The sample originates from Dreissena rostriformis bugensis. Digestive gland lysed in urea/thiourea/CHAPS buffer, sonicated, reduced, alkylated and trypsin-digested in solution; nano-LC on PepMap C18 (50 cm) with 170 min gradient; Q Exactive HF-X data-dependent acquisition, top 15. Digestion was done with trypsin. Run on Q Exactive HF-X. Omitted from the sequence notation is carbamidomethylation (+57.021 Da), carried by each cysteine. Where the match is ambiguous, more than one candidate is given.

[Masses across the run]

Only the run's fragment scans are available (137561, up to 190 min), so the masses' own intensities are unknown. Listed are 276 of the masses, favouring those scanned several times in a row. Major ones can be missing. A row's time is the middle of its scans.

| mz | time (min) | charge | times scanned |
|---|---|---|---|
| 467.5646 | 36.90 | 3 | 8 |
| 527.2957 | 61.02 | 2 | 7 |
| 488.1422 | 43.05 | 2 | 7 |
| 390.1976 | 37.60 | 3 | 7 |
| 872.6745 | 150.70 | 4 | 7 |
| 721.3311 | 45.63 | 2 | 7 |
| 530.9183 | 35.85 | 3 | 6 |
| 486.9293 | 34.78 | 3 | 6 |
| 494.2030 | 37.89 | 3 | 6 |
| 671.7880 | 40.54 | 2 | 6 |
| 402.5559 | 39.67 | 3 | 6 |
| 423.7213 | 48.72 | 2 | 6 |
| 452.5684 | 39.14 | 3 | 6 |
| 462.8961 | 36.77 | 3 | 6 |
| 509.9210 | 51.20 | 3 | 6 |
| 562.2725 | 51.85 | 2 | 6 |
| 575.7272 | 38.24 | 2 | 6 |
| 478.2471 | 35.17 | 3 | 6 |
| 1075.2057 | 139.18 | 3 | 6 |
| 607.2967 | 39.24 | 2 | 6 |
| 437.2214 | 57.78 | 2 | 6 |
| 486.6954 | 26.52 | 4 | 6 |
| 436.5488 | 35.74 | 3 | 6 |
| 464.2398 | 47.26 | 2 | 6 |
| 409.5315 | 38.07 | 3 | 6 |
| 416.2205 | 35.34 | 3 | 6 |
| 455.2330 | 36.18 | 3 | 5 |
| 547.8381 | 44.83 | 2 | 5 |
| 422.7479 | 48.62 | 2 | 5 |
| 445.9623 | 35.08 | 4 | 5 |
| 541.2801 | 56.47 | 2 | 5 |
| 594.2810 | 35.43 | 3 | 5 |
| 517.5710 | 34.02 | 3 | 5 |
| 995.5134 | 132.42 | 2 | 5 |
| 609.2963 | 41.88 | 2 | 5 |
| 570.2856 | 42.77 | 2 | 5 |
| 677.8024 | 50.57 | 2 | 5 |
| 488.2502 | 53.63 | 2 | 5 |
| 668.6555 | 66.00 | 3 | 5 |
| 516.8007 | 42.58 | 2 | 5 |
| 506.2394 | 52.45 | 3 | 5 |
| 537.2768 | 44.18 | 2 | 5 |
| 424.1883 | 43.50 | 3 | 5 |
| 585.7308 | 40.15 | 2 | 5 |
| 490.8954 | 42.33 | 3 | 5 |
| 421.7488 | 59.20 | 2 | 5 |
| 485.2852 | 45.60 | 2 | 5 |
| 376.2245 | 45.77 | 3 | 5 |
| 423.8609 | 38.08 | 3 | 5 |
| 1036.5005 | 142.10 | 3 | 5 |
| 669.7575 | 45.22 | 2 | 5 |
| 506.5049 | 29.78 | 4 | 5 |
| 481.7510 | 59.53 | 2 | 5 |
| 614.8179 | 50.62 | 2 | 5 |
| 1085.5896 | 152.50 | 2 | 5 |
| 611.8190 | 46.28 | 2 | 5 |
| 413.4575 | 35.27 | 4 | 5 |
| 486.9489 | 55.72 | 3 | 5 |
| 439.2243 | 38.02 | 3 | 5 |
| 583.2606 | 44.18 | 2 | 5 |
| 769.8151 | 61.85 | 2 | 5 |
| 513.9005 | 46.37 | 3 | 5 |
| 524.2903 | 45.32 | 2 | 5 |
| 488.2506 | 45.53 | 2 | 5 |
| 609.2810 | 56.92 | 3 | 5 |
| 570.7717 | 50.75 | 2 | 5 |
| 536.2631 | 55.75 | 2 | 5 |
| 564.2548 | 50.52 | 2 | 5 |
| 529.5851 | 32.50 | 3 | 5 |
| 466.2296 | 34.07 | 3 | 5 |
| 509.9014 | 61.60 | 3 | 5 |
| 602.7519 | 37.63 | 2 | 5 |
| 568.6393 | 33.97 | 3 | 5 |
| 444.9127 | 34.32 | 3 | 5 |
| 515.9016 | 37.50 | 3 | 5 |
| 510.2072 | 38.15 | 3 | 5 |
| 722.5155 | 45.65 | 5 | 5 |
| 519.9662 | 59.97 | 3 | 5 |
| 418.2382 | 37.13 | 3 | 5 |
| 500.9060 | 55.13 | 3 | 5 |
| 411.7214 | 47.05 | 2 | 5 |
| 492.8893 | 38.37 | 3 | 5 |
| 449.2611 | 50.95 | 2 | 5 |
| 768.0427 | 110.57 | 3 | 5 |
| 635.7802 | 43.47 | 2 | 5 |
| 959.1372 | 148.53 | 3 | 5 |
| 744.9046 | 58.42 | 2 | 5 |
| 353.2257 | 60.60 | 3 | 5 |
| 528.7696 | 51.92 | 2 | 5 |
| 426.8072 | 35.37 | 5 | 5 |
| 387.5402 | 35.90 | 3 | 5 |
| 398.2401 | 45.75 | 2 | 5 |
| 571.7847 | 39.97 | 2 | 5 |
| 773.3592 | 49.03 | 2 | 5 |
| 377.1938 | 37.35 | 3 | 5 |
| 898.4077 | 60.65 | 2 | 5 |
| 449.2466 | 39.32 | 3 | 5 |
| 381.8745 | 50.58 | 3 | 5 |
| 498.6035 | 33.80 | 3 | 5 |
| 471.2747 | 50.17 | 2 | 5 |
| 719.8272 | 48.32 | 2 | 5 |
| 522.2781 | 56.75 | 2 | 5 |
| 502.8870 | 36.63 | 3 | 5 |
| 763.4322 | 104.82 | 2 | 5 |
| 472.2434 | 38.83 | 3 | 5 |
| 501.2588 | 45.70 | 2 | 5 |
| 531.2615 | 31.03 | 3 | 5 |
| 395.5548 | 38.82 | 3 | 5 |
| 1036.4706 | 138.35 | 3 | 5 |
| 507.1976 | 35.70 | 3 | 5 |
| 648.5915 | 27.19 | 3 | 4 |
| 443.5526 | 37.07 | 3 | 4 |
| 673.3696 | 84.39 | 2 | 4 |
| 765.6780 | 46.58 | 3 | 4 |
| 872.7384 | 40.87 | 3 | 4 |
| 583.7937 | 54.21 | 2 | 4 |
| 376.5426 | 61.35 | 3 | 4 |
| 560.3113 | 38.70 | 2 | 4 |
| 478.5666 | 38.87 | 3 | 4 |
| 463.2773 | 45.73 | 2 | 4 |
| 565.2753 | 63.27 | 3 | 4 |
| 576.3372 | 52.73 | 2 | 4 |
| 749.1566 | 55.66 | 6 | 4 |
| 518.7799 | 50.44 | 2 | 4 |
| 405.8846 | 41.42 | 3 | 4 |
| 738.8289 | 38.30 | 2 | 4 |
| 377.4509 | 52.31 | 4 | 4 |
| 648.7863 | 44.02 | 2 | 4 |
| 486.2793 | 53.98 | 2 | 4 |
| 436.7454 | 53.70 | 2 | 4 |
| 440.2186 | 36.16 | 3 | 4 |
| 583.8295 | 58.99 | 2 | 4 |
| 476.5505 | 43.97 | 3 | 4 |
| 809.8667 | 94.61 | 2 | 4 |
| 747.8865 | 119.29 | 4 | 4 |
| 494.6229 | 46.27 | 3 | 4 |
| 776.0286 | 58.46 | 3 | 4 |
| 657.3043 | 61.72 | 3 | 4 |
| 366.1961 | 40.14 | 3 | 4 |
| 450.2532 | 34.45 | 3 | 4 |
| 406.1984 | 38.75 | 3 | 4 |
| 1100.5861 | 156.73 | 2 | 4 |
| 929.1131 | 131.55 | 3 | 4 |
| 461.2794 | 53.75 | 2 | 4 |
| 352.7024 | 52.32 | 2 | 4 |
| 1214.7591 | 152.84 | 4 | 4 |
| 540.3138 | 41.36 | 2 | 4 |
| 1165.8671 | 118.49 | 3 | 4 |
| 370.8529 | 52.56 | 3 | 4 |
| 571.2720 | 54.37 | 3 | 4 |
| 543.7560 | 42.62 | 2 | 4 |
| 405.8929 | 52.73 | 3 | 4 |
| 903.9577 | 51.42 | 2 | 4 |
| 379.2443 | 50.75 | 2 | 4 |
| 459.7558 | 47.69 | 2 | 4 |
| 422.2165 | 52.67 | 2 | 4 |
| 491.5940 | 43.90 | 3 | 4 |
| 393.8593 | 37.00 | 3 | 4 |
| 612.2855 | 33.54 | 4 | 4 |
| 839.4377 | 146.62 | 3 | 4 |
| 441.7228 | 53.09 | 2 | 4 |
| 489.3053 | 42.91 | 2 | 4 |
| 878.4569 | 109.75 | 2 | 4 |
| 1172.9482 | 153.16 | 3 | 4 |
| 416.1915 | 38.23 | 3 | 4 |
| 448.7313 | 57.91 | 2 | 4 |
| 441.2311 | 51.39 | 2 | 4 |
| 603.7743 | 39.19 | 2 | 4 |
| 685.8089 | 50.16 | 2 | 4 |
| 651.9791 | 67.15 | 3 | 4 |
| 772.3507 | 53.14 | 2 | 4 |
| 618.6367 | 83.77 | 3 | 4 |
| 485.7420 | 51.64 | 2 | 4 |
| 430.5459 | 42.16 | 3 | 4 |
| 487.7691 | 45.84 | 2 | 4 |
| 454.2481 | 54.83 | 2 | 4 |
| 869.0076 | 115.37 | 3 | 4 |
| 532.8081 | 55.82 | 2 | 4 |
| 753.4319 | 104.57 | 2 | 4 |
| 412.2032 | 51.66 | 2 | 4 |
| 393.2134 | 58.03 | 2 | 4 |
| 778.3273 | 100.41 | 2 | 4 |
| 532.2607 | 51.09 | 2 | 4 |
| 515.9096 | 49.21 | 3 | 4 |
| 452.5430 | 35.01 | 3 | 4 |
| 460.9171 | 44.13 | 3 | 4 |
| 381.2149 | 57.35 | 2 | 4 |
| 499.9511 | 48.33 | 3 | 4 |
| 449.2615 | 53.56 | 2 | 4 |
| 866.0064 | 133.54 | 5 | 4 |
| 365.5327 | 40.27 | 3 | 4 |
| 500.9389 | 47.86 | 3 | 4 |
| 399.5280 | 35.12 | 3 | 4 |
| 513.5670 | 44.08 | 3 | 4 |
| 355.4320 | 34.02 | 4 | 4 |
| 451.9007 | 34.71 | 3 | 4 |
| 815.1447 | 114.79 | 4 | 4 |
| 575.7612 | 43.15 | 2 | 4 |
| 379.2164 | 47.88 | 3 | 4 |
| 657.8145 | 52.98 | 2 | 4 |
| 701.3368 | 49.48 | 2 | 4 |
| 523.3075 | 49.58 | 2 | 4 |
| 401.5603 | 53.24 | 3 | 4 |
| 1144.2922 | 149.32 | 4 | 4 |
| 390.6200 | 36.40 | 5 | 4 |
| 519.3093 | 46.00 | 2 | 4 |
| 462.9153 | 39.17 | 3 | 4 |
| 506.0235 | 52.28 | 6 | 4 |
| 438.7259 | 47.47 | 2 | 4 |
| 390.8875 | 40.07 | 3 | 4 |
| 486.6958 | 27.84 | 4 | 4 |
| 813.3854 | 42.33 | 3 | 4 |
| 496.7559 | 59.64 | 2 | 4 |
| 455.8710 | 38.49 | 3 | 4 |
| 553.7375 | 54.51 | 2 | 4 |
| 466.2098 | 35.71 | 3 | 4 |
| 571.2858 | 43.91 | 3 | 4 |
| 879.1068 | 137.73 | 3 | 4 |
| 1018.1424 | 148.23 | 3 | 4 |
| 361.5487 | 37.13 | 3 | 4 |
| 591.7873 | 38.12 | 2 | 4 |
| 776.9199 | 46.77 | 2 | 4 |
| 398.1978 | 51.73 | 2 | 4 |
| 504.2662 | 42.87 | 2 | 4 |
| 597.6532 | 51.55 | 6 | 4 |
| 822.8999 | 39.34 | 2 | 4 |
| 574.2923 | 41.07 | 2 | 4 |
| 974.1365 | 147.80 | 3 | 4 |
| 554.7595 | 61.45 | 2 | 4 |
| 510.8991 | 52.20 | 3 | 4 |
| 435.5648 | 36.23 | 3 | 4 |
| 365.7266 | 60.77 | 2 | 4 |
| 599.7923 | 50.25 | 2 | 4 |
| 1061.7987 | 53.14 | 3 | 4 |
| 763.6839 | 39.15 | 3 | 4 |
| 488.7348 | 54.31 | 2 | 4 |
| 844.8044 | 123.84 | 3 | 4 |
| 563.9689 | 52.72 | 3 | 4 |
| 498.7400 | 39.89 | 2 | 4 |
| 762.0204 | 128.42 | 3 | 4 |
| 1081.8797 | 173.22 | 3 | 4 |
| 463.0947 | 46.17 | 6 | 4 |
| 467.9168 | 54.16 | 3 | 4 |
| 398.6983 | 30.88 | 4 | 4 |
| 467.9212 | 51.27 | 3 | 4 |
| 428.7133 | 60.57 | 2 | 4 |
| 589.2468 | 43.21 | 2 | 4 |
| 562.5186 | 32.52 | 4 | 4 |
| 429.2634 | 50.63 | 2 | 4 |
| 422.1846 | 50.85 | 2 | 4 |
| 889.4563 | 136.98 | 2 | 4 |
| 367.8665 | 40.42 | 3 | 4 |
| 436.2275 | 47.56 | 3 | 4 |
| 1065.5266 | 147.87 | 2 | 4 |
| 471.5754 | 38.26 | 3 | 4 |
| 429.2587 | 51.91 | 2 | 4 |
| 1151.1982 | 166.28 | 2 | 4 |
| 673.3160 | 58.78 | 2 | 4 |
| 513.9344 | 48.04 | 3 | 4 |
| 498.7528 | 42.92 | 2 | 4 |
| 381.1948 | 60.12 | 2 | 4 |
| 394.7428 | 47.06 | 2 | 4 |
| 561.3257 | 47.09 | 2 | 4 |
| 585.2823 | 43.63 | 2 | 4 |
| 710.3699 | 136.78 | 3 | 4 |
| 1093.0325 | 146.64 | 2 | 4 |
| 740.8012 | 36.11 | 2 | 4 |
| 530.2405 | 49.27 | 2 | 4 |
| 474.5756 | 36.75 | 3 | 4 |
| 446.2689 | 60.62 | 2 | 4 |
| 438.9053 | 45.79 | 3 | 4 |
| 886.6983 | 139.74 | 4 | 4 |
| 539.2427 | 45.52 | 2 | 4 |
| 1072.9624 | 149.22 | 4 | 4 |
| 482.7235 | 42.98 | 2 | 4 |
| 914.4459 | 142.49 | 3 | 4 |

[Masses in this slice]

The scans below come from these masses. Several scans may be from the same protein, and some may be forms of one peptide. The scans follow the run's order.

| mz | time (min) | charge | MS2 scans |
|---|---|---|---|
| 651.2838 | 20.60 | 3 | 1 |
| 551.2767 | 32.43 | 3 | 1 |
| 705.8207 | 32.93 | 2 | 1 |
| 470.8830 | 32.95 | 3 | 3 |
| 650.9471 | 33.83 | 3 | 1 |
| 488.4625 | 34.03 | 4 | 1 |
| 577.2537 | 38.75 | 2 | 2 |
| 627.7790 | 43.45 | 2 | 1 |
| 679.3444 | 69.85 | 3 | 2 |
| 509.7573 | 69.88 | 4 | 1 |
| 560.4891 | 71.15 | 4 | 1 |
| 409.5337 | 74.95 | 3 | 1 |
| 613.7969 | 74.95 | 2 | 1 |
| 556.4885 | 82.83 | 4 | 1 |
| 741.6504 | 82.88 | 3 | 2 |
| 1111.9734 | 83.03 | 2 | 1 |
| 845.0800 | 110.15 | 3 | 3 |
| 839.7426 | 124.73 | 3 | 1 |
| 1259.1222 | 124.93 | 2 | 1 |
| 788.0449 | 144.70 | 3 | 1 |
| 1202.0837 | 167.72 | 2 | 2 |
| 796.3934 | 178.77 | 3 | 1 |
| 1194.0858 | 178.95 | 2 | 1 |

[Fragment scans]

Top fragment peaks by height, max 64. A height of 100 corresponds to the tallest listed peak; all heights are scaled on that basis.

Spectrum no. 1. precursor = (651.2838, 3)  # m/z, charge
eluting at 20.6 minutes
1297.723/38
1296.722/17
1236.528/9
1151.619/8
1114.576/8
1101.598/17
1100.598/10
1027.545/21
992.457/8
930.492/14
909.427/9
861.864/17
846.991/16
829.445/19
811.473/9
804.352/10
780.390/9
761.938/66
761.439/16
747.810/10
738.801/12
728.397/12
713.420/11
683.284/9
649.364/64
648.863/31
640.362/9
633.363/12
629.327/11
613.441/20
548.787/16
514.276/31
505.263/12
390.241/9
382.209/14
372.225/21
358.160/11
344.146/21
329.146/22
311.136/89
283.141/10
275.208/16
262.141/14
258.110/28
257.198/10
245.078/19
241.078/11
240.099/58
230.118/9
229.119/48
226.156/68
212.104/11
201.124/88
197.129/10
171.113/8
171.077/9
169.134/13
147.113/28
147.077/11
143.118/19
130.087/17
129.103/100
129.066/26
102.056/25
Plausible peptides: {"VEDLEEDDDEDKEKDK picked at isotope +1": 0.99}
Protein: Histidine kinase/HSP90-like ATPase domain-containing protein (DPMN_094843, A0A9D4L5F0, Dreissena polymorpha)
Labelled peaks: imm(E) = 102.056; y1-H2O = 129.103; y1-NH3 = 130.087; y1 = 147.113; a2 = 201.124; b2 = 229.119; y2 = 262.141; b3 = 344.146; internal EDL = 358.160; y3-H2O = 372.225; y11++ = 683.284; y12-H2O++ = 738.801; y12++ = 747.810; y13++ = 804.352; y14++ = 861.864; y10 = 1236.528

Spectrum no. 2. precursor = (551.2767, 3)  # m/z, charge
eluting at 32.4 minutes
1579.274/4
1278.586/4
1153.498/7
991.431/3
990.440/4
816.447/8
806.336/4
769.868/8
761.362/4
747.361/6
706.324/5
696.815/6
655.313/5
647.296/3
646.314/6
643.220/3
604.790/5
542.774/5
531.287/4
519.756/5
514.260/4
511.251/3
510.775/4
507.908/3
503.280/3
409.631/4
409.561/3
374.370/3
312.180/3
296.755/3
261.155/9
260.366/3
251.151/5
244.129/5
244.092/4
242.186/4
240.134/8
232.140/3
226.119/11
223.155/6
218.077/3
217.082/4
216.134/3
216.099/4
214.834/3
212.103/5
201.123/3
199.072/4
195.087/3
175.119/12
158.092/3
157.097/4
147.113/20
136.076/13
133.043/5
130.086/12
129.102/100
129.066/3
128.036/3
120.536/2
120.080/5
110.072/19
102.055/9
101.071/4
Plausible peptides: {"IKEKYNEDEELNK": 0.99}
Protein: Histidine kinase/HSP90-like ATPase domain-containing protein (DPMN_094843, A0A9D4L5F0, Dreissena polymorpha)
Labelled peaks: imm(E) = 102.055; y1-H2O = 129.102; y1-NH3 = 130.086; imm(Y) = 136.076; y1 = 147.113; b2 = 242.186; y2-NH3 = 244.129; y2 = 261.155; y4 = 503.280; y11-H2O++ = 696.815; y12-NH3++ = 761.362; y12++ = 769.868; y8 = 990.440; y9 = 1153.498; b10 = 1278.586

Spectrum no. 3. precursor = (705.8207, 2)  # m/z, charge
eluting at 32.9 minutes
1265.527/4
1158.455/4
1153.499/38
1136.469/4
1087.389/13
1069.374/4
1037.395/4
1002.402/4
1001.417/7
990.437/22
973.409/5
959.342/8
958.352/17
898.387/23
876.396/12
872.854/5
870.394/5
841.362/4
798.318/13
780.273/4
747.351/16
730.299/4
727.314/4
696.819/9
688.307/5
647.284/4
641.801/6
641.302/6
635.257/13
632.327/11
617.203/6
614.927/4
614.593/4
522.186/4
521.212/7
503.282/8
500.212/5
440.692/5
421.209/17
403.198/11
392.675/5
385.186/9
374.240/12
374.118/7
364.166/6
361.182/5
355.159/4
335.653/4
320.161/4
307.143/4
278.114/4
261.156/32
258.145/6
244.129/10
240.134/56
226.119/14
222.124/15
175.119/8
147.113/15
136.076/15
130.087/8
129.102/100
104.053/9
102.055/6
Compared with scan 2, this peptide measures about 241.18 Da lighter. The peaks in common include that scan's y1, y2, y4, y8 and y9.
Plausible peptides: {"EKYNEDEELNK": 0.99}
Protein: Histidine kinase/HSP90-like ATPase domain-containing protein (DPMN_094843, A0A9D4L5F0, Dreissena polymorpha)
Labelled peaks: a1 = 102.055; y1-H2O = 129.102; y1-NH3 = 130.087; imm(Y) = 136.076; y1 = 147.113; b2-H2O = 240.134; y2-NH3 = 244.129; b2 = 258.145; y2 = 261.156; internal YN = 278.114; internal EDE = 374.118; y3 = 374.240; b3-H2O = 403.198; b3 = 421.209; y4 = 503.282; internal YNED = 522.186; y5 = 632.327; y10++ = 641.302; y10++ isotope = 641.801; prec-H2O++ = 696.819; y6 = 747.351; y7 = 876.396; y8-NH3 = 973.409; y8 = 990.437; y9-NH3 = 1136.469; y9 = 1153.499

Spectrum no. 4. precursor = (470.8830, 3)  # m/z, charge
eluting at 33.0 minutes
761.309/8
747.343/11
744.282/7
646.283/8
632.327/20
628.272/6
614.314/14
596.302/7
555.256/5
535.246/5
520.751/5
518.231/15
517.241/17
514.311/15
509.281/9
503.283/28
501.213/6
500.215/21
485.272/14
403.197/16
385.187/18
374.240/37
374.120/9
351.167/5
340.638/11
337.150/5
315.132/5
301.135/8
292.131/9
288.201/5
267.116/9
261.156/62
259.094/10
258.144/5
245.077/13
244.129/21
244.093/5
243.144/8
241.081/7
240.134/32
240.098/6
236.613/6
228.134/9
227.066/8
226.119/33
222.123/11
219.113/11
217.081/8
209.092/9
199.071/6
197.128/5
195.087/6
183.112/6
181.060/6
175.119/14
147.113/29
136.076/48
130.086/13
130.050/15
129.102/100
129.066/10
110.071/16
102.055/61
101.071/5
Same neutral mass as scan 3, at another charge and at about the same time. Shared peaks include that scan's b2, y1, y2, y3, y4, y5 and y6.
Plausible peptides: {"EKYNEDEELNK": 0.99}
Protein: Histidine kinase/HSP90-like ATPase domain-containing protein (DPMN_094843, A0A9D4L5F0, Dreissena polymorpha)
Labelled peaks: a1 = 102.055; y1-H2O = 129.102; y1-NH3 = 130.086; imm(Y) = 136.076; y1 = 147.113; internal ED-CO = 217.081; internal ED-H2O = 227.066; internal LN = 228.134; b2-H2O = 240.134; internal EE-H2O = 241.081; y2-H2O = 243.144; internal NE = 244.093; y2-NH3 = 244.129; internal ED = 245.077; b2 = 258.144; internal EE = 259.094; y2 = 261.156; internal EDE = 374.120; y3 = 374.240; b3-H2O = 403.197; y4-H2O = 485.272; y4 = 503.283; b4-H2O = 517.241; b4-NH3 = 518.231; b4 = 535.246; y5-H2O = 614.314; y5 = 632.327; b5-H2O = 646.283; y6 = 747.343; b6-H2O = 761.309

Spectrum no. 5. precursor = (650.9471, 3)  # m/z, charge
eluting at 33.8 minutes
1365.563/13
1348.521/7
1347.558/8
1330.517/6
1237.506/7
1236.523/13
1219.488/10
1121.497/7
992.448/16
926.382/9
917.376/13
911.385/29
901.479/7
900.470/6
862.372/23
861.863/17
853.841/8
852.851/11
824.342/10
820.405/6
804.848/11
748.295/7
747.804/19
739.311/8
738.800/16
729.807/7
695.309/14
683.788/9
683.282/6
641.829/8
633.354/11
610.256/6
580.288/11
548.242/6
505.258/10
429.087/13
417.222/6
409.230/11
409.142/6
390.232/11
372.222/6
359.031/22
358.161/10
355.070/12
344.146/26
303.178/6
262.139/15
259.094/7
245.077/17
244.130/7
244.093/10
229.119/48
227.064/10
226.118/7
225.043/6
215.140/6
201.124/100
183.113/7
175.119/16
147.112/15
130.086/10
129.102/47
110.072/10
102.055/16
Plausible peptides: {"VEDLEEDDDEDKEKDK": 0.99}
Protein: Histidine kinase/HSP90-like ATPase domain-containing protein (DPMN_094843, A0A9D4L5F0, Dreissena polymorpha)
Labelled peaks: imm(E) = 102.055; y1-H2O = 129.102; y1-NH3 = 130.086; y1 = 147.112; a2 = 201.124; internal ED-H2O = 227.064; b2 = 229.119; y2-H2O = 244.130; internal ED = 245.077; internal EE = 259.094; y2 = 262.139; b3 = 344.146; internal EDL = 358.161; y3-H2O = 372.222; y3 = 390.232; y10-NH3++ = 610.256; y11++ = 683.282; y11++ isotope = 683.788; y12-H2O++ = 738.800; y12++ = 747.804; y14-H2O++ = 852.851; y14++ = 861.863; y14++ isotope = 862.372; y15-H2O++ = 917.376; y15++ = 926.382; y9 = 1121.497; y10-NH3 = 1219.488; y10 = 1236.523; y11-H2O = 1347.558; y11-NH3 = 1348.521; y11 = 1365.563

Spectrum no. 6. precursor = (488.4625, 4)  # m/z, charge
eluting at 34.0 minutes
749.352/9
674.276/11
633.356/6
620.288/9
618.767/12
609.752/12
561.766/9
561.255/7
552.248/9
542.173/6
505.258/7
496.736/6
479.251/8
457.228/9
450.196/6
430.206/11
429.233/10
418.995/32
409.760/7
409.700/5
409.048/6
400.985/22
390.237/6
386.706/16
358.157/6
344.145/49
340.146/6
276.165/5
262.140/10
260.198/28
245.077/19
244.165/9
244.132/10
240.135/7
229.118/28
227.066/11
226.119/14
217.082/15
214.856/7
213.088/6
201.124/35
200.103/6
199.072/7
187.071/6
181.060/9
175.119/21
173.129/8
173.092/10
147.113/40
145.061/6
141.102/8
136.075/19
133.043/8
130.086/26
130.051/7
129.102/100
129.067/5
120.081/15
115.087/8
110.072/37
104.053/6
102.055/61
The same neutral mass as scan 5, in a different charge state and at about the same time. Shared peaks include that scan's b2, b3, y1, y2 and y3.
Plausible peptides: {"VEDLEEDDDEDKEKDK": 0.99}
Protein: Histidine kinase/HSP90-like ATPase domain-containing protein (DPMN_094843, A0A9D4L5F0, Dreissena polymorpha)
Labelled peaks: imm(E) = 102.055; y1-H2O = 129.102; y1-NH3 = 130.086; y1 = 147.113; a2 = 201.124; b2 = 229.118; y2-H2O = 244.132; y2 = 262.140; b3 = 344.145; y3 = 390.237; a4 = 429.233; b4 = 457.228; y9-H2O++ = 552.248; y9++ = 561.255; y10-H2O++ = 609.752; y10++ = 618.767; y11-H2O++ = 674.276

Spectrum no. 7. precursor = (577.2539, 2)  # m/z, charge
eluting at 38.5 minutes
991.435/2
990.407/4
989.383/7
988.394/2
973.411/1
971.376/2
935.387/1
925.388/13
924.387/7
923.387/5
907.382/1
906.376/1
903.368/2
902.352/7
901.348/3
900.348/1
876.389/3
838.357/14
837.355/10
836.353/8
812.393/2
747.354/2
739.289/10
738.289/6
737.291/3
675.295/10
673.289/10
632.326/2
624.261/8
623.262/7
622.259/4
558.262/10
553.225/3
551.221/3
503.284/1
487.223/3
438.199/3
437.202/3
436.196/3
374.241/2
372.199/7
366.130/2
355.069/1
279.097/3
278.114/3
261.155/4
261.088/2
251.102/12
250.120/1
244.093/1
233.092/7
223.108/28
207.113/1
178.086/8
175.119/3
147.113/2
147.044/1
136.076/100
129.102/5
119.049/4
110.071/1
Against scan 3, the neutral mass is about 257.13 Da lighter. Shared peaks include that scan's y1, y2, y3, y4, y5, y6 and y7.
Plausible peptides: {"YNEDEELNK": 0.99}
Protein: Histidine kinase/HSP90-like ATPase domain-containing protein (DPMN_094843, A0A9D4L5F0, Dreissena polymorpha)
Labelled peaks: y1-H2O = 129.102; imm(Y) = 136.076; y1 = 147.113; a2 = 250.120; b2-NH3 = 261.088; y2 = 261.155; b2 = 278.114; y3 = 374.241; y4 = 503.284; y5 = 632.326; y6 = 747.354; y7 = 876.389; y8-NH3 = 973.411; b8-H2O = 989.383

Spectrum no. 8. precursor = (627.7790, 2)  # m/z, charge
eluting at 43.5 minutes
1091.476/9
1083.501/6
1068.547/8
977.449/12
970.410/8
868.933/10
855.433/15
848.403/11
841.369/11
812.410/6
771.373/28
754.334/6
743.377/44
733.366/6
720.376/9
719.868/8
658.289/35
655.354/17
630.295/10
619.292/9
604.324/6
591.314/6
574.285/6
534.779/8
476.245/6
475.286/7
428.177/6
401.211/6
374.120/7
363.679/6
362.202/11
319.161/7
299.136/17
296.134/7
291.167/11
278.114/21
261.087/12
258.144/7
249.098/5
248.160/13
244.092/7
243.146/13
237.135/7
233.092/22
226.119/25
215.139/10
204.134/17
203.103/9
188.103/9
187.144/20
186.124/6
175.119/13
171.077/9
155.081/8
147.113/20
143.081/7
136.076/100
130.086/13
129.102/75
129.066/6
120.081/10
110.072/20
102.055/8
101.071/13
Against scan 7, the neutral mass is about 101.05 Da heavier. Shared peaks include scan 7's b2. Moved by the same mass: scan 7's y1 to 248.160 (y2 here), y2 to 362.202 (y3 here), y3 to 475.286 (y4 here), y4 to 604.324 (y5 here), y5 to 733.366 (y6 here).
Plausible peptides: {"YNEDEELNKT": 0.99}
Protein: Histidine kinase/HSP90-like ATPase domain-containing protein (DPMN_094843, A0A9D4L5F0, Dreissena polymorpha)
Labelled peaks: y1-H2O = 102.055; imm(Y) = 136.076; y2 = 248.160; b2-NH3 = 261.087; b2 = 278.114; y3 = 362.202; internal EDE = 374.120; y4 = 475.286; y5 = 604.324; y6 = 733.366; y7 = 848.403; y8 = 977.449; y9 = 1091.476

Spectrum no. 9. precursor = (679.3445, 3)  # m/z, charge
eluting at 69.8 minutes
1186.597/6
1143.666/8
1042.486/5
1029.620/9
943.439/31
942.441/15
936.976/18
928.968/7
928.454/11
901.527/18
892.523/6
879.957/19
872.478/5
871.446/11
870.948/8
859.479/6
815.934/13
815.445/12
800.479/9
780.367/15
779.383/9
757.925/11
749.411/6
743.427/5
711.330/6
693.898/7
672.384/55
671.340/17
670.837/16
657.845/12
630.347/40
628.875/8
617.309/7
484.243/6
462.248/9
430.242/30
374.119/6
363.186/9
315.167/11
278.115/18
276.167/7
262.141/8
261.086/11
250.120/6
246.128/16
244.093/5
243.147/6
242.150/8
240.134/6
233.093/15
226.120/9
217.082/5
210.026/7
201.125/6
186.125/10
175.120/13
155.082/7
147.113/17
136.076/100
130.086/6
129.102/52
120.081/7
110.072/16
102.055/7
Against scan 8, the neutral mass is about 781.47 Da heavier. Recurring here: scan 8's b2. Moved by the same mass: that scan's y2 to 1029.620 (y8 here), y3 to 1143.666 (y9 here).
Plausible peptides: {"YNEDEELNKTKPLWTR": 0.90}
Protein: Histidine kinase/HSP90-like ATPase domain-containing protein (DPMN_094843, A0A9D4L5F0, Dreissena polymorpha)
Labelled peaks: imm(E) = 102.055; imm(Y) = 136.076; y1 = 175.120; internal NK = 243.147; internal NE = 244.093; a2 = 250.120; b2-NH3 = 261.086; y2 = 276.167; b2 = 278.115; internal EDE = 374.119; y3 = 462.248; y10++ = 628.875; y5 = 672.384; y12-NH3++ = 749.411; y12++ = 757.925; b13-NH3++ = 779.383; y6 = 800.479; y14-H2O++ = 870.948; y14-NH3++ = 871.446; y14++ = 879.957; y7 = 901.527; y15++ = 936.976; y8 = 1029.620; y9 = 1143.666

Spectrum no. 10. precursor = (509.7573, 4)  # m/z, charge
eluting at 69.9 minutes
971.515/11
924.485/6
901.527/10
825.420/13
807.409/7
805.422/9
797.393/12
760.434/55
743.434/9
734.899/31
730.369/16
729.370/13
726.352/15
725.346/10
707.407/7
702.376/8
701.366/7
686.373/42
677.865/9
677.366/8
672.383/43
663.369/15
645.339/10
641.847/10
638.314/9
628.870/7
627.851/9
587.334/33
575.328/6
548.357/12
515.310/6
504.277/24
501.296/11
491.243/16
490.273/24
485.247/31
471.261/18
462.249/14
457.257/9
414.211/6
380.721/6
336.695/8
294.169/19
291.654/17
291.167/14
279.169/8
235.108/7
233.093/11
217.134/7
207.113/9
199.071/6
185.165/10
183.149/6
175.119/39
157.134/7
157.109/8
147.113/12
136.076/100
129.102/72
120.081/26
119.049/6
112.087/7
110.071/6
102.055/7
Same neutral mass as scan 9, in a different charge state and at about the same time. Shared peaks include that scan's y1, y3, y5, y7 and y10++.
Plausible peptides: {"YNEDEELNKTKPLWTR": 0.90}
Protein: Histidine kinase/HSP90-like ATPase domain-containing protein (DPMN_094843, A0A9D4L5F0, Dreissena polymorpha)
Labelled peaks: imm(E) = 102.055; imm(R-NH3) = 112.087; imm(Y) = 136.076; y1-H2O = 157.109; y1 = 175.119; y5++ = 336.695; y3 = 462.249; y8++ = 515.310; y4 = 575.328; y10++ = 628.870; y5 = 672.383; y7 = 901.527

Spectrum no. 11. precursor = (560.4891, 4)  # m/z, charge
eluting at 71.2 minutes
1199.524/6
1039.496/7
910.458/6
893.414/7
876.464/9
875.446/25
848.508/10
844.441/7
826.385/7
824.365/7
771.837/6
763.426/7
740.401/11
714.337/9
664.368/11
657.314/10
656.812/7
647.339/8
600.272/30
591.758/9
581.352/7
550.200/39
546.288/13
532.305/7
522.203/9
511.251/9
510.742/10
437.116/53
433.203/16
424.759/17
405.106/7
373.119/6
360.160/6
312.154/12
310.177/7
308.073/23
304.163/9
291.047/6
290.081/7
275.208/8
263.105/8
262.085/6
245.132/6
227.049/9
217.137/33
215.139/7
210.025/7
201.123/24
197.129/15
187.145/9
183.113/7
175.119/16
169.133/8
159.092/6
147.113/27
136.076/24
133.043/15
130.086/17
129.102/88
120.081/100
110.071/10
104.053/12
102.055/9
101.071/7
Plausible peptides: {"CM[Oxidation]ELFDDICEDKDNYKK": 0.99}
Protein: Histidine kinase/HSP90-like ATPase domain-containing protein (DPMN_094843, A0A9D4L5F0, Dreissena polymorpha)
Labelled peaks: imm(E) = 102.055; imm(M) = 104.053; imm(F) = 120.081; y1-H2O = 129.102; y1-NH3 = 130.086; a1 = 133.043; imm(Y) = 136.076; y1 = 147.113; internal CE-CO = 262.085; internal FD = 263.105; y2 = 275.208; internal CE = 290.081; y7+++ = 304.163; b2 = 308.073; b3-CH4SO = 373.119; internal CED = 405.106; b3 = 437.116; y8-H2O++ = 511.251; a4 = 522.203; b4 = 550.200; y9-NH3++ = 591.758; y9++ = 600.272; y10++ = 656.812; y10++ isotope = 657.314; y11++ = 714.337; y12++ = 771.837; y14-NH3++ = 893.414; y7 = 910.458; y8 = 1039.496; y9 = 1199.524

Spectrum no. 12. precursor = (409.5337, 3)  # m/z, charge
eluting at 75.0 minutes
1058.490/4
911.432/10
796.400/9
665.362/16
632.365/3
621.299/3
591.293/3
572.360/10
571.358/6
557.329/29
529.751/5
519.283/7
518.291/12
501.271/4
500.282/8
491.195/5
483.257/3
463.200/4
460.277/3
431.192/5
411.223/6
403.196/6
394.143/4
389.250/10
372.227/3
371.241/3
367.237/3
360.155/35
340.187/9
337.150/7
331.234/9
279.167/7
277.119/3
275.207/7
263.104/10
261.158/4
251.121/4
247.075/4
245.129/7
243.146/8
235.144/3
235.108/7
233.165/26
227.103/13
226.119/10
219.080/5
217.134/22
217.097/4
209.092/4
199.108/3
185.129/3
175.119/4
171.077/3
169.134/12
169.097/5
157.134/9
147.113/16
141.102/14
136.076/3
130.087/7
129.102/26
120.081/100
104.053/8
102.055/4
Plausible peptides: {"APFDMFENKK": 0.99}
Protein: Histidine kinase/HSP90-like ATPase domain-containing protein (DPMN_094843, A0A9D4L5F0, Dreissena polymorpha)
Labelled peaks: imm(E) = 102.055; imm(M) = 104.053; imm(F) = 120.081; y1-H2O = 129.102; y1-NH3 = 130.087; a2 = 141.102; y1 = 147.113; b2 = 169.097; internal PF-CO = 217.134; internal DM-CO = 219.080; internal FD-CO = 235.108; internal NK = 243.146; internal PF = 245.129; internal DM = 247.075; internal FD = 263.104; y2 = 275.207; internal FE = 277.119; internal PFD = 360.155; y3-H2O = 371.241; y3-NH3 = 372.227; y3 = 389.250; internal FDM = 394.143; a4 = 403.196; b4 = 431.192; internal PFDM = 491.195; y4-H2O = 500.282; y4-NH3 = 501.271; y4 = 518.291; y8++ = 529.751; y5 = 665.362; y6 = 796.400; y7 = 911.432; y8 = 1058.490

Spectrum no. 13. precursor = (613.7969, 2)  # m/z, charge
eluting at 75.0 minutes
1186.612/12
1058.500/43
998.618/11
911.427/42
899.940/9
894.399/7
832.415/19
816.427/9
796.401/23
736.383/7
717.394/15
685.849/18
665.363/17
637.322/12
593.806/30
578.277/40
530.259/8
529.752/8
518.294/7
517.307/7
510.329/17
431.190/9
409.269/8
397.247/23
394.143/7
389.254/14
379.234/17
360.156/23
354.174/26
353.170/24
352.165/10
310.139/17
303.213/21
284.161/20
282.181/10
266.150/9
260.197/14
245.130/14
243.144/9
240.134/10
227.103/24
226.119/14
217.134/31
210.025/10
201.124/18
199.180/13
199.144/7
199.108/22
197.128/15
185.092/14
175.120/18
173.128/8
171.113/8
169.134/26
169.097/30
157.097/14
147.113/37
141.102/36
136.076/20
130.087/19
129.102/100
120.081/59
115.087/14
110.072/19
Same neutral mass as scan 12, in a different charge state and at about the same time. The peaks in common include scan 12's y1, y3, y4, y5, y6, y7, y8 and y8++.
Plausible peptides: {"APFDMFENKK": 0.99}
Protein: Histidine kinase/HSP90-like ATPase domain-containing protein (DPMN_094843, A0A9D4L5F0, Dreissena polymorpha)
Labelled peaks: imm(F) = 120.081; y1-H2O = 129.102; y1-NH3 = 130.087; a2 = 141.102; y1 = 147.113; b2 = 169.097; internal PFD = 360.156; y3 = 389.254; internal FDM = 394.143; b4 = 431.190; y4 = 518.294; y8++ = 529.752; y9++ = 578.277; y5 = 665.363; y6 = 796.401; y7-NH3 = 894.399; y7 = 911.427; y8 = 1058.500

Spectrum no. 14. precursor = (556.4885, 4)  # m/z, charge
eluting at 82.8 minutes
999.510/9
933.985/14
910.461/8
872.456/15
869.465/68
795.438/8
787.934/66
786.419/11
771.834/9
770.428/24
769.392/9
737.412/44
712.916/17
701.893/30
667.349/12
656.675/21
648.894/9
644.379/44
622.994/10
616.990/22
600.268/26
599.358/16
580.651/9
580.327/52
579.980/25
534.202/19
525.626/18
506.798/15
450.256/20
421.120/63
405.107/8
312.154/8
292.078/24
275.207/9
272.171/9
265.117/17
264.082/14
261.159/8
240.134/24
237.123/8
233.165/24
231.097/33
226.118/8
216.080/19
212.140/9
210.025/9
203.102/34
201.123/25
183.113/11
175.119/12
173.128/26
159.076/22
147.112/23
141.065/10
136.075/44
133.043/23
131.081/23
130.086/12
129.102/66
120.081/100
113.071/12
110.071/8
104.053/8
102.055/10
Relative to scan 11, this peptide measures about 16.00 Da lighter. The peaks in common include scan 11's y1, y2, y7, y9++ and y12++. Moved by the same mass: scan 11's b2 to 292.078, b3 to 421.120, b4 to 534.202.
Plausible peptides: {"CMELFDDICEDKDNYKK": 0.99}
Protein: Histidine kinase/HSP90-like ATPase domain-containing protein (DPMN_094843, A0A9D4L5F0, Dreissena polymorpha)
Labelled peaks: imm(E) = 102.055; imm(M) = 104.053; imm(F) = 120.081; y1-H2O = 129.102; y1-NH3 = 130.086; a1 = 133.043; imm(Y) = 136.075; y1 = 147.112; a2 = 264.082; y2 = 275.207; b2 = 292.078; internal CED = 405.107; b3 = 421.120; b4 = 534.202; y9++ = 600.268; y5 = 667.349; y12++ = 771.834; y6 = 795.438; y7 = 910.461

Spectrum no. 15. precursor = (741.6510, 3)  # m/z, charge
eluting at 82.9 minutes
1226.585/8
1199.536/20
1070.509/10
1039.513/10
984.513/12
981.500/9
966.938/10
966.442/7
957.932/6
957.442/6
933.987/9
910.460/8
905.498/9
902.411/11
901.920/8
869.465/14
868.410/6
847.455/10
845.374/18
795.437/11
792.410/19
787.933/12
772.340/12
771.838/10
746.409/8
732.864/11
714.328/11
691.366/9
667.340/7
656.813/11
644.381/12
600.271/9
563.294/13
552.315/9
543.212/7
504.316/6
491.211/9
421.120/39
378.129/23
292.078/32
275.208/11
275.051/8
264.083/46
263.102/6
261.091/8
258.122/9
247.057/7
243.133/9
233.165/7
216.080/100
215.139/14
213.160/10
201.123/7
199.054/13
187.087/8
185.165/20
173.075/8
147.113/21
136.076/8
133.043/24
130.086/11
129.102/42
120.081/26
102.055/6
The same neutral mass as scan 14, in a different charge state and at about the same time. The peaks in common include that scan's b3, y1, y2, y5, y6, y7, y9++ and y12++.
Plausible peptides: {"CMELFDDICEDKDNYKK": 0.99}
Protein: Histidine kinase/HSP90-like ATPase domain-containing protein (DPMN_094843, A0A9D4L5F0, Dreissena polymorpha)
Labelled peaks: imm(E) = 102.055; imm(F) = 120.081; y1-H2O = 129.102; y1-NH3 = 130.086; a1 = 133.043; imm(Y) = 136.076; y1 = 147.113; internal EL-CO = 215.139; internal EL = 243.133; internal ME = 261.091; internal FD = 263.102; a2 = 264.083; y2 = 275.208; b2 = 292.078; internal FDD = 378.129; b3 = 421.120; internal LFDD = 491.211; y4 = 552.315; y9++ = 600.271; y10++ = 656.813; y5 = 667.340; y11++ = 714.328; y12++ = 771.838; y12++ isotope = 772.340; y6 = 795.437; y13++ = 845.374; y14++ = 901.920; y7 = 910.460; y15-H2O++ = 957.442; y15-NH3++ = 957.932; y15++ = 966.442; y15++ isotope = 966.938; y8 = 1039.513; y9 = 1199.536

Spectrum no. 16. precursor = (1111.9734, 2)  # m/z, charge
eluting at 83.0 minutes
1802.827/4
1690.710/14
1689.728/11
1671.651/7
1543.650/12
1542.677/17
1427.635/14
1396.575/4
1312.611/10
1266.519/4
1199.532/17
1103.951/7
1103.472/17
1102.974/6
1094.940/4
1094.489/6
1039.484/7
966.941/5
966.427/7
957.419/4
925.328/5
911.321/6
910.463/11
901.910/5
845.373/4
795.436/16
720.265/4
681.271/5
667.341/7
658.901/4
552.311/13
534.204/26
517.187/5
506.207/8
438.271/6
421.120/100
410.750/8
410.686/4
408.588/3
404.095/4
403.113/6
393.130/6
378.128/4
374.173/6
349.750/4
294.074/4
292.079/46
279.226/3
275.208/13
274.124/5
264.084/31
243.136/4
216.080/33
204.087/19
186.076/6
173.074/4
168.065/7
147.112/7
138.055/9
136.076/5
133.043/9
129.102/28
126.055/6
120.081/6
Same neutral mass as scan 15, at another charge and at about the same time. Shared peaks include scan 15's y4, y5, y6, y7, y9, y13++, y14++ and y15++.
Plausible peptides: {"CMELFDDICEDKDNYKK": 0.99}
Protein: Histidine kinase/HSP90-like ATPase domain-containing protein (DPMN_094843, A0A9D4L5F0, Dreissena polymorpha)
Labelled peaks: imm(F) = 120.081; y1-H2O = 129.102; a1 = 133.043; imm(Y) = 136.076; y1 = 147.112; a2 = 264.084; y2 = 275.208; b2 = 292.079; internal MEL = 374.173; internal FDD = 378.128; a3 = 393.130; b3-H2O = 403.113; b3 = 421.120; y3 = 438.271; a4 = 506.207; b4 = 534.204; y4 = 552.311; y5 = 667.341; b5 = 681.271; y6 = 795.436; y13++ = 845.373; y14++ = 901.910; y7 = 910.463; b7 = 911.321; y15-H2O++ = 957.419; y15++ = 966.427; prec-H2O++ = 1102.974; prec-NH3++ = 1103.472; y9 = 1199.532; y10 = 1312.611; y11 = 1427.635; y12 = 1542.677; b13 = 1671.651; y13 = 1689.728; y14 = 1802.827

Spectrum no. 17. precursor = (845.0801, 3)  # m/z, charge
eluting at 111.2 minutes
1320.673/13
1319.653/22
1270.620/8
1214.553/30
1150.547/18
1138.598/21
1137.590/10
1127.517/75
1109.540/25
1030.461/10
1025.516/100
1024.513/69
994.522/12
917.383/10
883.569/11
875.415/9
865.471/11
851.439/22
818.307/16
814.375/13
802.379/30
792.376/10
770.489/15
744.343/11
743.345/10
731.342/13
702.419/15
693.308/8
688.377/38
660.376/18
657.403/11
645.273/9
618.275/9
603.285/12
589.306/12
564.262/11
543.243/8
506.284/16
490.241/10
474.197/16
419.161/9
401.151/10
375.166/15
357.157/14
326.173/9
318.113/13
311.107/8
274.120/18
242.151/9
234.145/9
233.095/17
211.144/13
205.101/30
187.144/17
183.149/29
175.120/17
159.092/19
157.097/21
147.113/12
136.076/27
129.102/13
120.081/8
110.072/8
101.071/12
Plausible peptides: {"RGFEVVYM[Oxidation]TDPIDEYSVQQLK": 0.99}
Protein: Histidine kinase/HSP90-like ATPase domain-containing protein (DPMN_094843, A0A9D4L5F0, Dreissena polymorpha)
Labelled peaks: imm(Q) = 101.071; imm(F) = 120.081; y1-H2O = 129.102; imm(Y) = 136.076; y1 = 147.113; b4 = 490.241; b5 = 589.306; b6 = 688.377; y6 = 702.419; b7 = 851.439; y7 = 865.471; y8 = 994.522; y9 = 1109.540; b10-CH4SO = 1150.547; b10 = 1214.553

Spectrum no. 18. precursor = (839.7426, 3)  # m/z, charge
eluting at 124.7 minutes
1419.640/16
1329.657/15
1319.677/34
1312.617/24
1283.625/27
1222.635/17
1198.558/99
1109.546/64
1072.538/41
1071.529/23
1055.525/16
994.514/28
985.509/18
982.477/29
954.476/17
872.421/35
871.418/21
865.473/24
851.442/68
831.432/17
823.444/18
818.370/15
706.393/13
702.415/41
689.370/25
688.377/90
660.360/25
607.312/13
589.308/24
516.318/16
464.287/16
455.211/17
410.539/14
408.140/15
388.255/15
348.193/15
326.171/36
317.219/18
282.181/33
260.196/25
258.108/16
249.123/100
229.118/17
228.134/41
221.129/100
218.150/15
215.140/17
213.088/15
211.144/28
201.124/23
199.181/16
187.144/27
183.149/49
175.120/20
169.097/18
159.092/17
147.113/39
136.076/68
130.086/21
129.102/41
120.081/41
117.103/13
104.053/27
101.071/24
Relative to scan 17, this peptide measures about 16.01 Da lighter. Recurring here: that scan's b5, b6, b7, y1, y6, y7, y8 and y9. Shifted by that mass: scan 17's b10 to 1198.558.
Plausible peptides: {"RGFEVVYMTDPIDEYSVQQLK": 0.90}
Protein: Histidine kinase/HSP90-like ATPase domain-containing protein (DPMN_094843, A0A9D4L5F0, Dreissena polymorpha)
Labelled peaks: imm(Q) = 101.071; imm(M) = 104.053; imm(F) = 120.081; y1-H2O = 129.102; y1-NH3 = 130.086; imm(Y) = 136.076; y1 = 147.113; internal PI-CO = 183.149; internal EV-CO = 201.124; internal PI = 211.144; internal DP = 213.088; internal VQ = 228.134; internal EV = 229.118; y2 = 260.196; internal DPI = 326.171; y3 = 388.255; internal DEY = 408.140; internal PIDE = 455.211; y4 = 516.318; b5 = 589.308; b6 = 688.377; y6 = 702.415; b14-NH3++ = 818.370; a7 = 823.444; b7 = 851.442; y7 = 865.473; b8 = 982.477; y8 = 994.514; y9 = 1109.546; b10 = 1198.558; y10 = 1222.635; y11 = 1319.677
Probably co-isolated: TFVQESIYDEFVAK, 2+, precursor 838.42. Ions: y2 = 218.150; b2 = 249.123; y3 = 317.219; b3 = 348.193; y4 = 464.287; y7 = 871.418; y9 = 1071.529

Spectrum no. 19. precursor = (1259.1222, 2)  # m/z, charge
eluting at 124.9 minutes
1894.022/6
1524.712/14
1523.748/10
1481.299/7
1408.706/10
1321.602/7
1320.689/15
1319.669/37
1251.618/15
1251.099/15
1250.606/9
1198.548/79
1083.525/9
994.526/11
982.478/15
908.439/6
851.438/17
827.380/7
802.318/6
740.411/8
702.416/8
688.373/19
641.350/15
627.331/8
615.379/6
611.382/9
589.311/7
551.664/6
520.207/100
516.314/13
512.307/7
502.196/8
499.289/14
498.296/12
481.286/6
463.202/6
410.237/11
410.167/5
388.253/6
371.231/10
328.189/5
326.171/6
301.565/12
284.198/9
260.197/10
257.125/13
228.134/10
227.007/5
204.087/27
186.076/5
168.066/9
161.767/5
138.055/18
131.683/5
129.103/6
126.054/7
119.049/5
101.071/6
The same neutral mass as scan 18, at another charge and at about the same time. Shared peaks include scan 18's b8, b10, y2, y3, y4, y6, y8 and y11.
Plausible peptides: {"RGFEVVYMTDPIDEYSVQQLK": 0.99}
Protein: Histidine kinase/HSP90-like ATPase domain-containing protein (DPMN_094843, A0A9D4L5F0, Dreissena polymorpha)
Labelled peaks: imm(Q) = 101.071; y1-H2O = 129.103; y2 = 260.197; internal DPI = 326.171; y3-NH3 = 371.231; y3 = 388.253; y4-NH3 = 499.289; y4 = 516.314; b5 = 589.311; y5 = 615.379; b6 = 688.373; y6 = 702.416; b7 = 851.438; b8 = 982.478; y8 = 994.526; b9 = 1083.525; b10 = 1198.548; prec-NH3++ = 1250.606; prec-NH3++ isotope = 1251.099; y11 = 1319.669; b12 = 1408.706

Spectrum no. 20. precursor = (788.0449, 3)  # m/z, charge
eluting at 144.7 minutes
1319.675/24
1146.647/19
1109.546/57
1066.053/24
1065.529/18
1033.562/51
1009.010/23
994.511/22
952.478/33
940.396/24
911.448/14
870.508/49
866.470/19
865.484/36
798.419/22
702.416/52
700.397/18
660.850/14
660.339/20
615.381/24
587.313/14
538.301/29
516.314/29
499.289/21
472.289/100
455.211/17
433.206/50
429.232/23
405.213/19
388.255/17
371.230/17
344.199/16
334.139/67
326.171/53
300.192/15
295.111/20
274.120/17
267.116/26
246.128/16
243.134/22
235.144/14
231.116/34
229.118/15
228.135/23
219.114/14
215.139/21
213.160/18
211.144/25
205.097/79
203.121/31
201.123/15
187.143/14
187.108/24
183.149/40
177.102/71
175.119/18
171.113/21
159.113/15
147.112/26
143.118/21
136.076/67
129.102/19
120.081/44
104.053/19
Plausible peptides: {"GFEVVYMTDPIDEYSVQQLK picked at isotope +1": 0.99}
Protein: Histidine kinase/HSP90-like ATPase domain-containing protein (DPMN_094843, A0A9D4L5F0, Dreissena polymorpha)
Labelled peaks: imm(M) = 104.053; imm(F) = 120.081; y1-H2O = 129.102; imm(Y) = 136.076; y1 = 147.112; internal SV-CO = 159.113; a2 = 177.102; internal PI-CO = 183.149; internal SV = 187.108; internal EV-CO = 201.123; b2 = 205.097; internal PI = 211.144; internal VQ = 228.135; internal EV = 229.118; internal YM-CO = 267.116; internal YM = 295.111; internal DPI = 326.171; b3 = 334.139; y3-NH3 = 371.230; y3 = 388.255; a4 = 405.213; b4 = 433.206; internal PIDE = 455.211; y4-NH3 = 499.289; y4 = 516.314; y5 = 615.381; y11++ = 660.339; y6 = 702.416; y7 = 865.484; y8 = 994.511; y9 = 1109.546; y11 = 1319.675

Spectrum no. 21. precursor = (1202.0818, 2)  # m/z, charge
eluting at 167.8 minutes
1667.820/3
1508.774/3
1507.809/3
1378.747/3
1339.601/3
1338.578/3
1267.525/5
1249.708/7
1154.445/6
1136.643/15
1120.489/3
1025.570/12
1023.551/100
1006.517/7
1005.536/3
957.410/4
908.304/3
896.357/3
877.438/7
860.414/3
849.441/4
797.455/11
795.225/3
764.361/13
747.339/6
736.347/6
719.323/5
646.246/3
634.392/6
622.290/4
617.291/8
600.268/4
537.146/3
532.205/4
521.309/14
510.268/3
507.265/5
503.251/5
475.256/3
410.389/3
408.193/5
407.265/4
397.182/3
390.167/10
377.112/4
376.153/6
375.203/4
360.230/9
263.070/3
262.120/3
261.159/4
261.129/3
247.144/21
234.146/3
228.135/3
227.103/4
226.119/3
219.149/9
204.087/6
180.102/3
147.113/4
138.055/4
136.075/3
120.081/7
Plausible peptides: unknown

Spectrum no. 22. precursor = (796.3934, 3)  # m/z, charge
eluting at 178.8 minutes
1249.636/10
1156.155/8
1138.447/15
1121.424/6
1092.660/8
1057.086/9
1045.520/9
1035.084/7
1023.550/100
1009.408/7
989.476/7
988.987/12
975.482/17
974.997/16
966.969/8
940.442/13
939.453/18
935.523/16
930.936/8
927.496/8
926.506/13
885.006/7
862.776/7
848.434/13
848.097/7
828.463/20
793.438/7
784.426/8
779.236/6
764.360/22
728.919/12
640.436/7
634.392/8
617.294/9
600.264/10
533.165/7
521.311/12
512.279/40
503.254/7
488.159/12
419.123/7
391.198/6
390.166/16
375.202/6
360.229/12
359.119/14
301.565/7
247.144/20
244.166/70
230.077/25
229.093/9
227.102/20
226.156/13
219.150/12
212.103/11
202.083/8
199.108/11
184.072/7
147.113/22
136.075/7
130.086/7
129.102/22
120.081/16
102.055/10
Plausible peptides: none found

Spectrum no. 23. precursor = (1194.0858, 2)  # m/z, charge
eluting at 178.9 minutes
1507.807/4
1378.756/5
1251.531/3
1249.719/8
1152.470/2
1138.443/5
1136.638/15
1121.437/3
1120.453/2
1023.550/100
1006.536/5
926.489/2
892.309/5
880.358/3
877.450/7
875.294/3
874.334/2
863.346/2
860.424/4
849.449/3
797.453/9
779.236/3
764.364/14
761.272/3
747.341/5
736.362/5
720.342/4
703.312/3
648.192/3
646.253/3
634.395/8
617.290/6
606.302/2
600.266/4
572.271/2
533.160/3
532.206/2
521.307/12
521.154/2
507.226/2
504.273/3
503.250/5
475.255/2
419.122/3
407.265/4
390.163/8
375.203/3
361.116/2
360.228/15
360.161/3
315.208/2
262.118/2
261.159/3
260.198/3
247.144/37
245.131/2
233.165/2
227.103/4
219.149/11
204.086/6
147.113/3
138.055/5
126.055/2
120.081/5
Plausible peptides: no peptide assigned

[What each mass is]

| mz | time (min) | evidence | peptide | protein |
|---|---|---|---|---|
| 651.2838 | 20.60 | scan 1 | VEDLEEDDDEDKEKDK picked at isotope +1 | Histidine kinase/HSP90-like ATPase domain-containing protein (A0A9D4L5F0) |
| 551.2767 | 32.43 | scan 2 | IKEKYNEDEELNK | Histidine kinase/HSP90-like ATPase domain-containing protein (A0A9D4L5F0) |
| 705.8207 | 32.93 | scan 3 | EKYNEDEELNK | Histidine kinase/HSP90-like ATPase domain-containing protein (A0A9D4L5F0) |
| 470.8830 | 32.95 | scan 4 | EKYNEDEELNK | Histidine kinase/HSP90-like ATPase domain-containing protein (A0A9D4L5F0) |
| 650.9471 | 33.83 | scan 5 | VEDLEEDDDEDKEKDK | Histidine kinase/HSP90-like ATPase domain-containing protein (A0A9D4L5F0) |
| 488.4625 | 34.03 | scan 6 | VEDLEEDDDEDKEKDK | Histidine kinase/HSP90-like ATPase domain-containing protein (A0A9D4L5F0) |
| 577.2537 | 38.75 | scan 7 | YNEDEELNK | Histidine kinase/HSP90-like ATPase domain-containing protein (A0A9D4L5F0) |
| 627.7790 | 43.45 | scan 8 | YNEDEELNKT | Histidine kinase/HSP90-like ATPase domain-containing protein (A0A9D4L5F0) |
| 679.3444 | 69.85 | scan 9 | YNEDEELNKTKPLWTR | Histidine kinase/HSP90-like ATPase domain-containing protein (A0A9D4L5F0) |
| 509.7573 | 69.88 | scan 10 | YNEDEELNKTKPLWTR | Histidine kinase/HSP90-like ATPase domain-containing protein (A0A9D4L5F0) |
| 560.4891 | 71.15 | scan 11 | CM[Oxidation]ELFDDICEDKDNYKK | Histidine kinase/HSP90-like ATPase domain-containing protein (A0A9D4L5F0) |
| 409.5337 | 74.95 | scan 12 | APFDMFENKK | Histidine kinase/HSP90-like ATPase domain-containing protein (A0A9D4L5F0) |
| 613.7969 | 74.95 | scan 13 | APFDMFENKK | Histidine kinase/HSP90-like ATPase domain-containing protein (A0A9D4L5F0) |
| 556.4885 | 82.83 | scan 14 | CMELFDDICEDKDNYKK | Histidine kinase/HSP90-like ATPase domain-containing protein (A0A9D4L5F0) |
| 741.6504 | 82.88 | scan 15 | CMELFDDICEDKDNYKK | Histidine kinase/HSP90-like ATPase domain-containing protein (A0A9D4L5F0) |
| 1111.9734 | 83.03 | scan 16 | CMELFDDICEDKDNYKK | Histidine kinase/HSP90-like ATPase domain-containing protein (A0A9D4L5F0) |
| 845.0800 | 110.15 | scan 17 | RGFEVVYM[Oxidation]TDPIDEYSVQQLK | Histidine kinase/HSP90-like ATPase domain-containing protein (A0A9D4L5F0) |
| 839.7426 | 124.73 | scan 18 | RGFEVVYMTDPIDEYSVQQLK | Histidine kinase/HSP90-like ATPase domain-containing protein (A0A9D4L5F0) |
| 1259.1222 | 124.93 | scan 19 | RGFEVVYMTDPIDEYSVQQLK | Histidine kinase/HSP90-like ATPase domain-containing protein (A0A9D4L5F0) |
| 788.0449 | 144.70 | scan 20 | GFEVVYMTDPIDEYSVQQLK picked at isotope +1 | Histidine kinase/HSP90-like ATPase domain-containing protein (A0A9D4L5F0) |
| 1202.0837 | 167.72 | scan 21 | unlabelled | - |
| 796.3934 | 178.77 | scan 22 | unlabelled | - |
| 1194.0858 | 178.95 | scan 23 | unlabelled | - |

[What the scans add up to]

- Scans 1, 2, 3, 4, 5, 6, 7, 8, 9, 10, 11, 12, 13, 14, 15, 16, 17, 18, 19 and 20: 10 peptides of Histidine kinase/HSP90-like ATPase domain-containing protein (DPMN_094843, A0A9D4L5F0, Dreissena polymorpha). These scans cover residues 249-264, 270-289, 337-346, 410-426 and 504-524 of its 724 residues.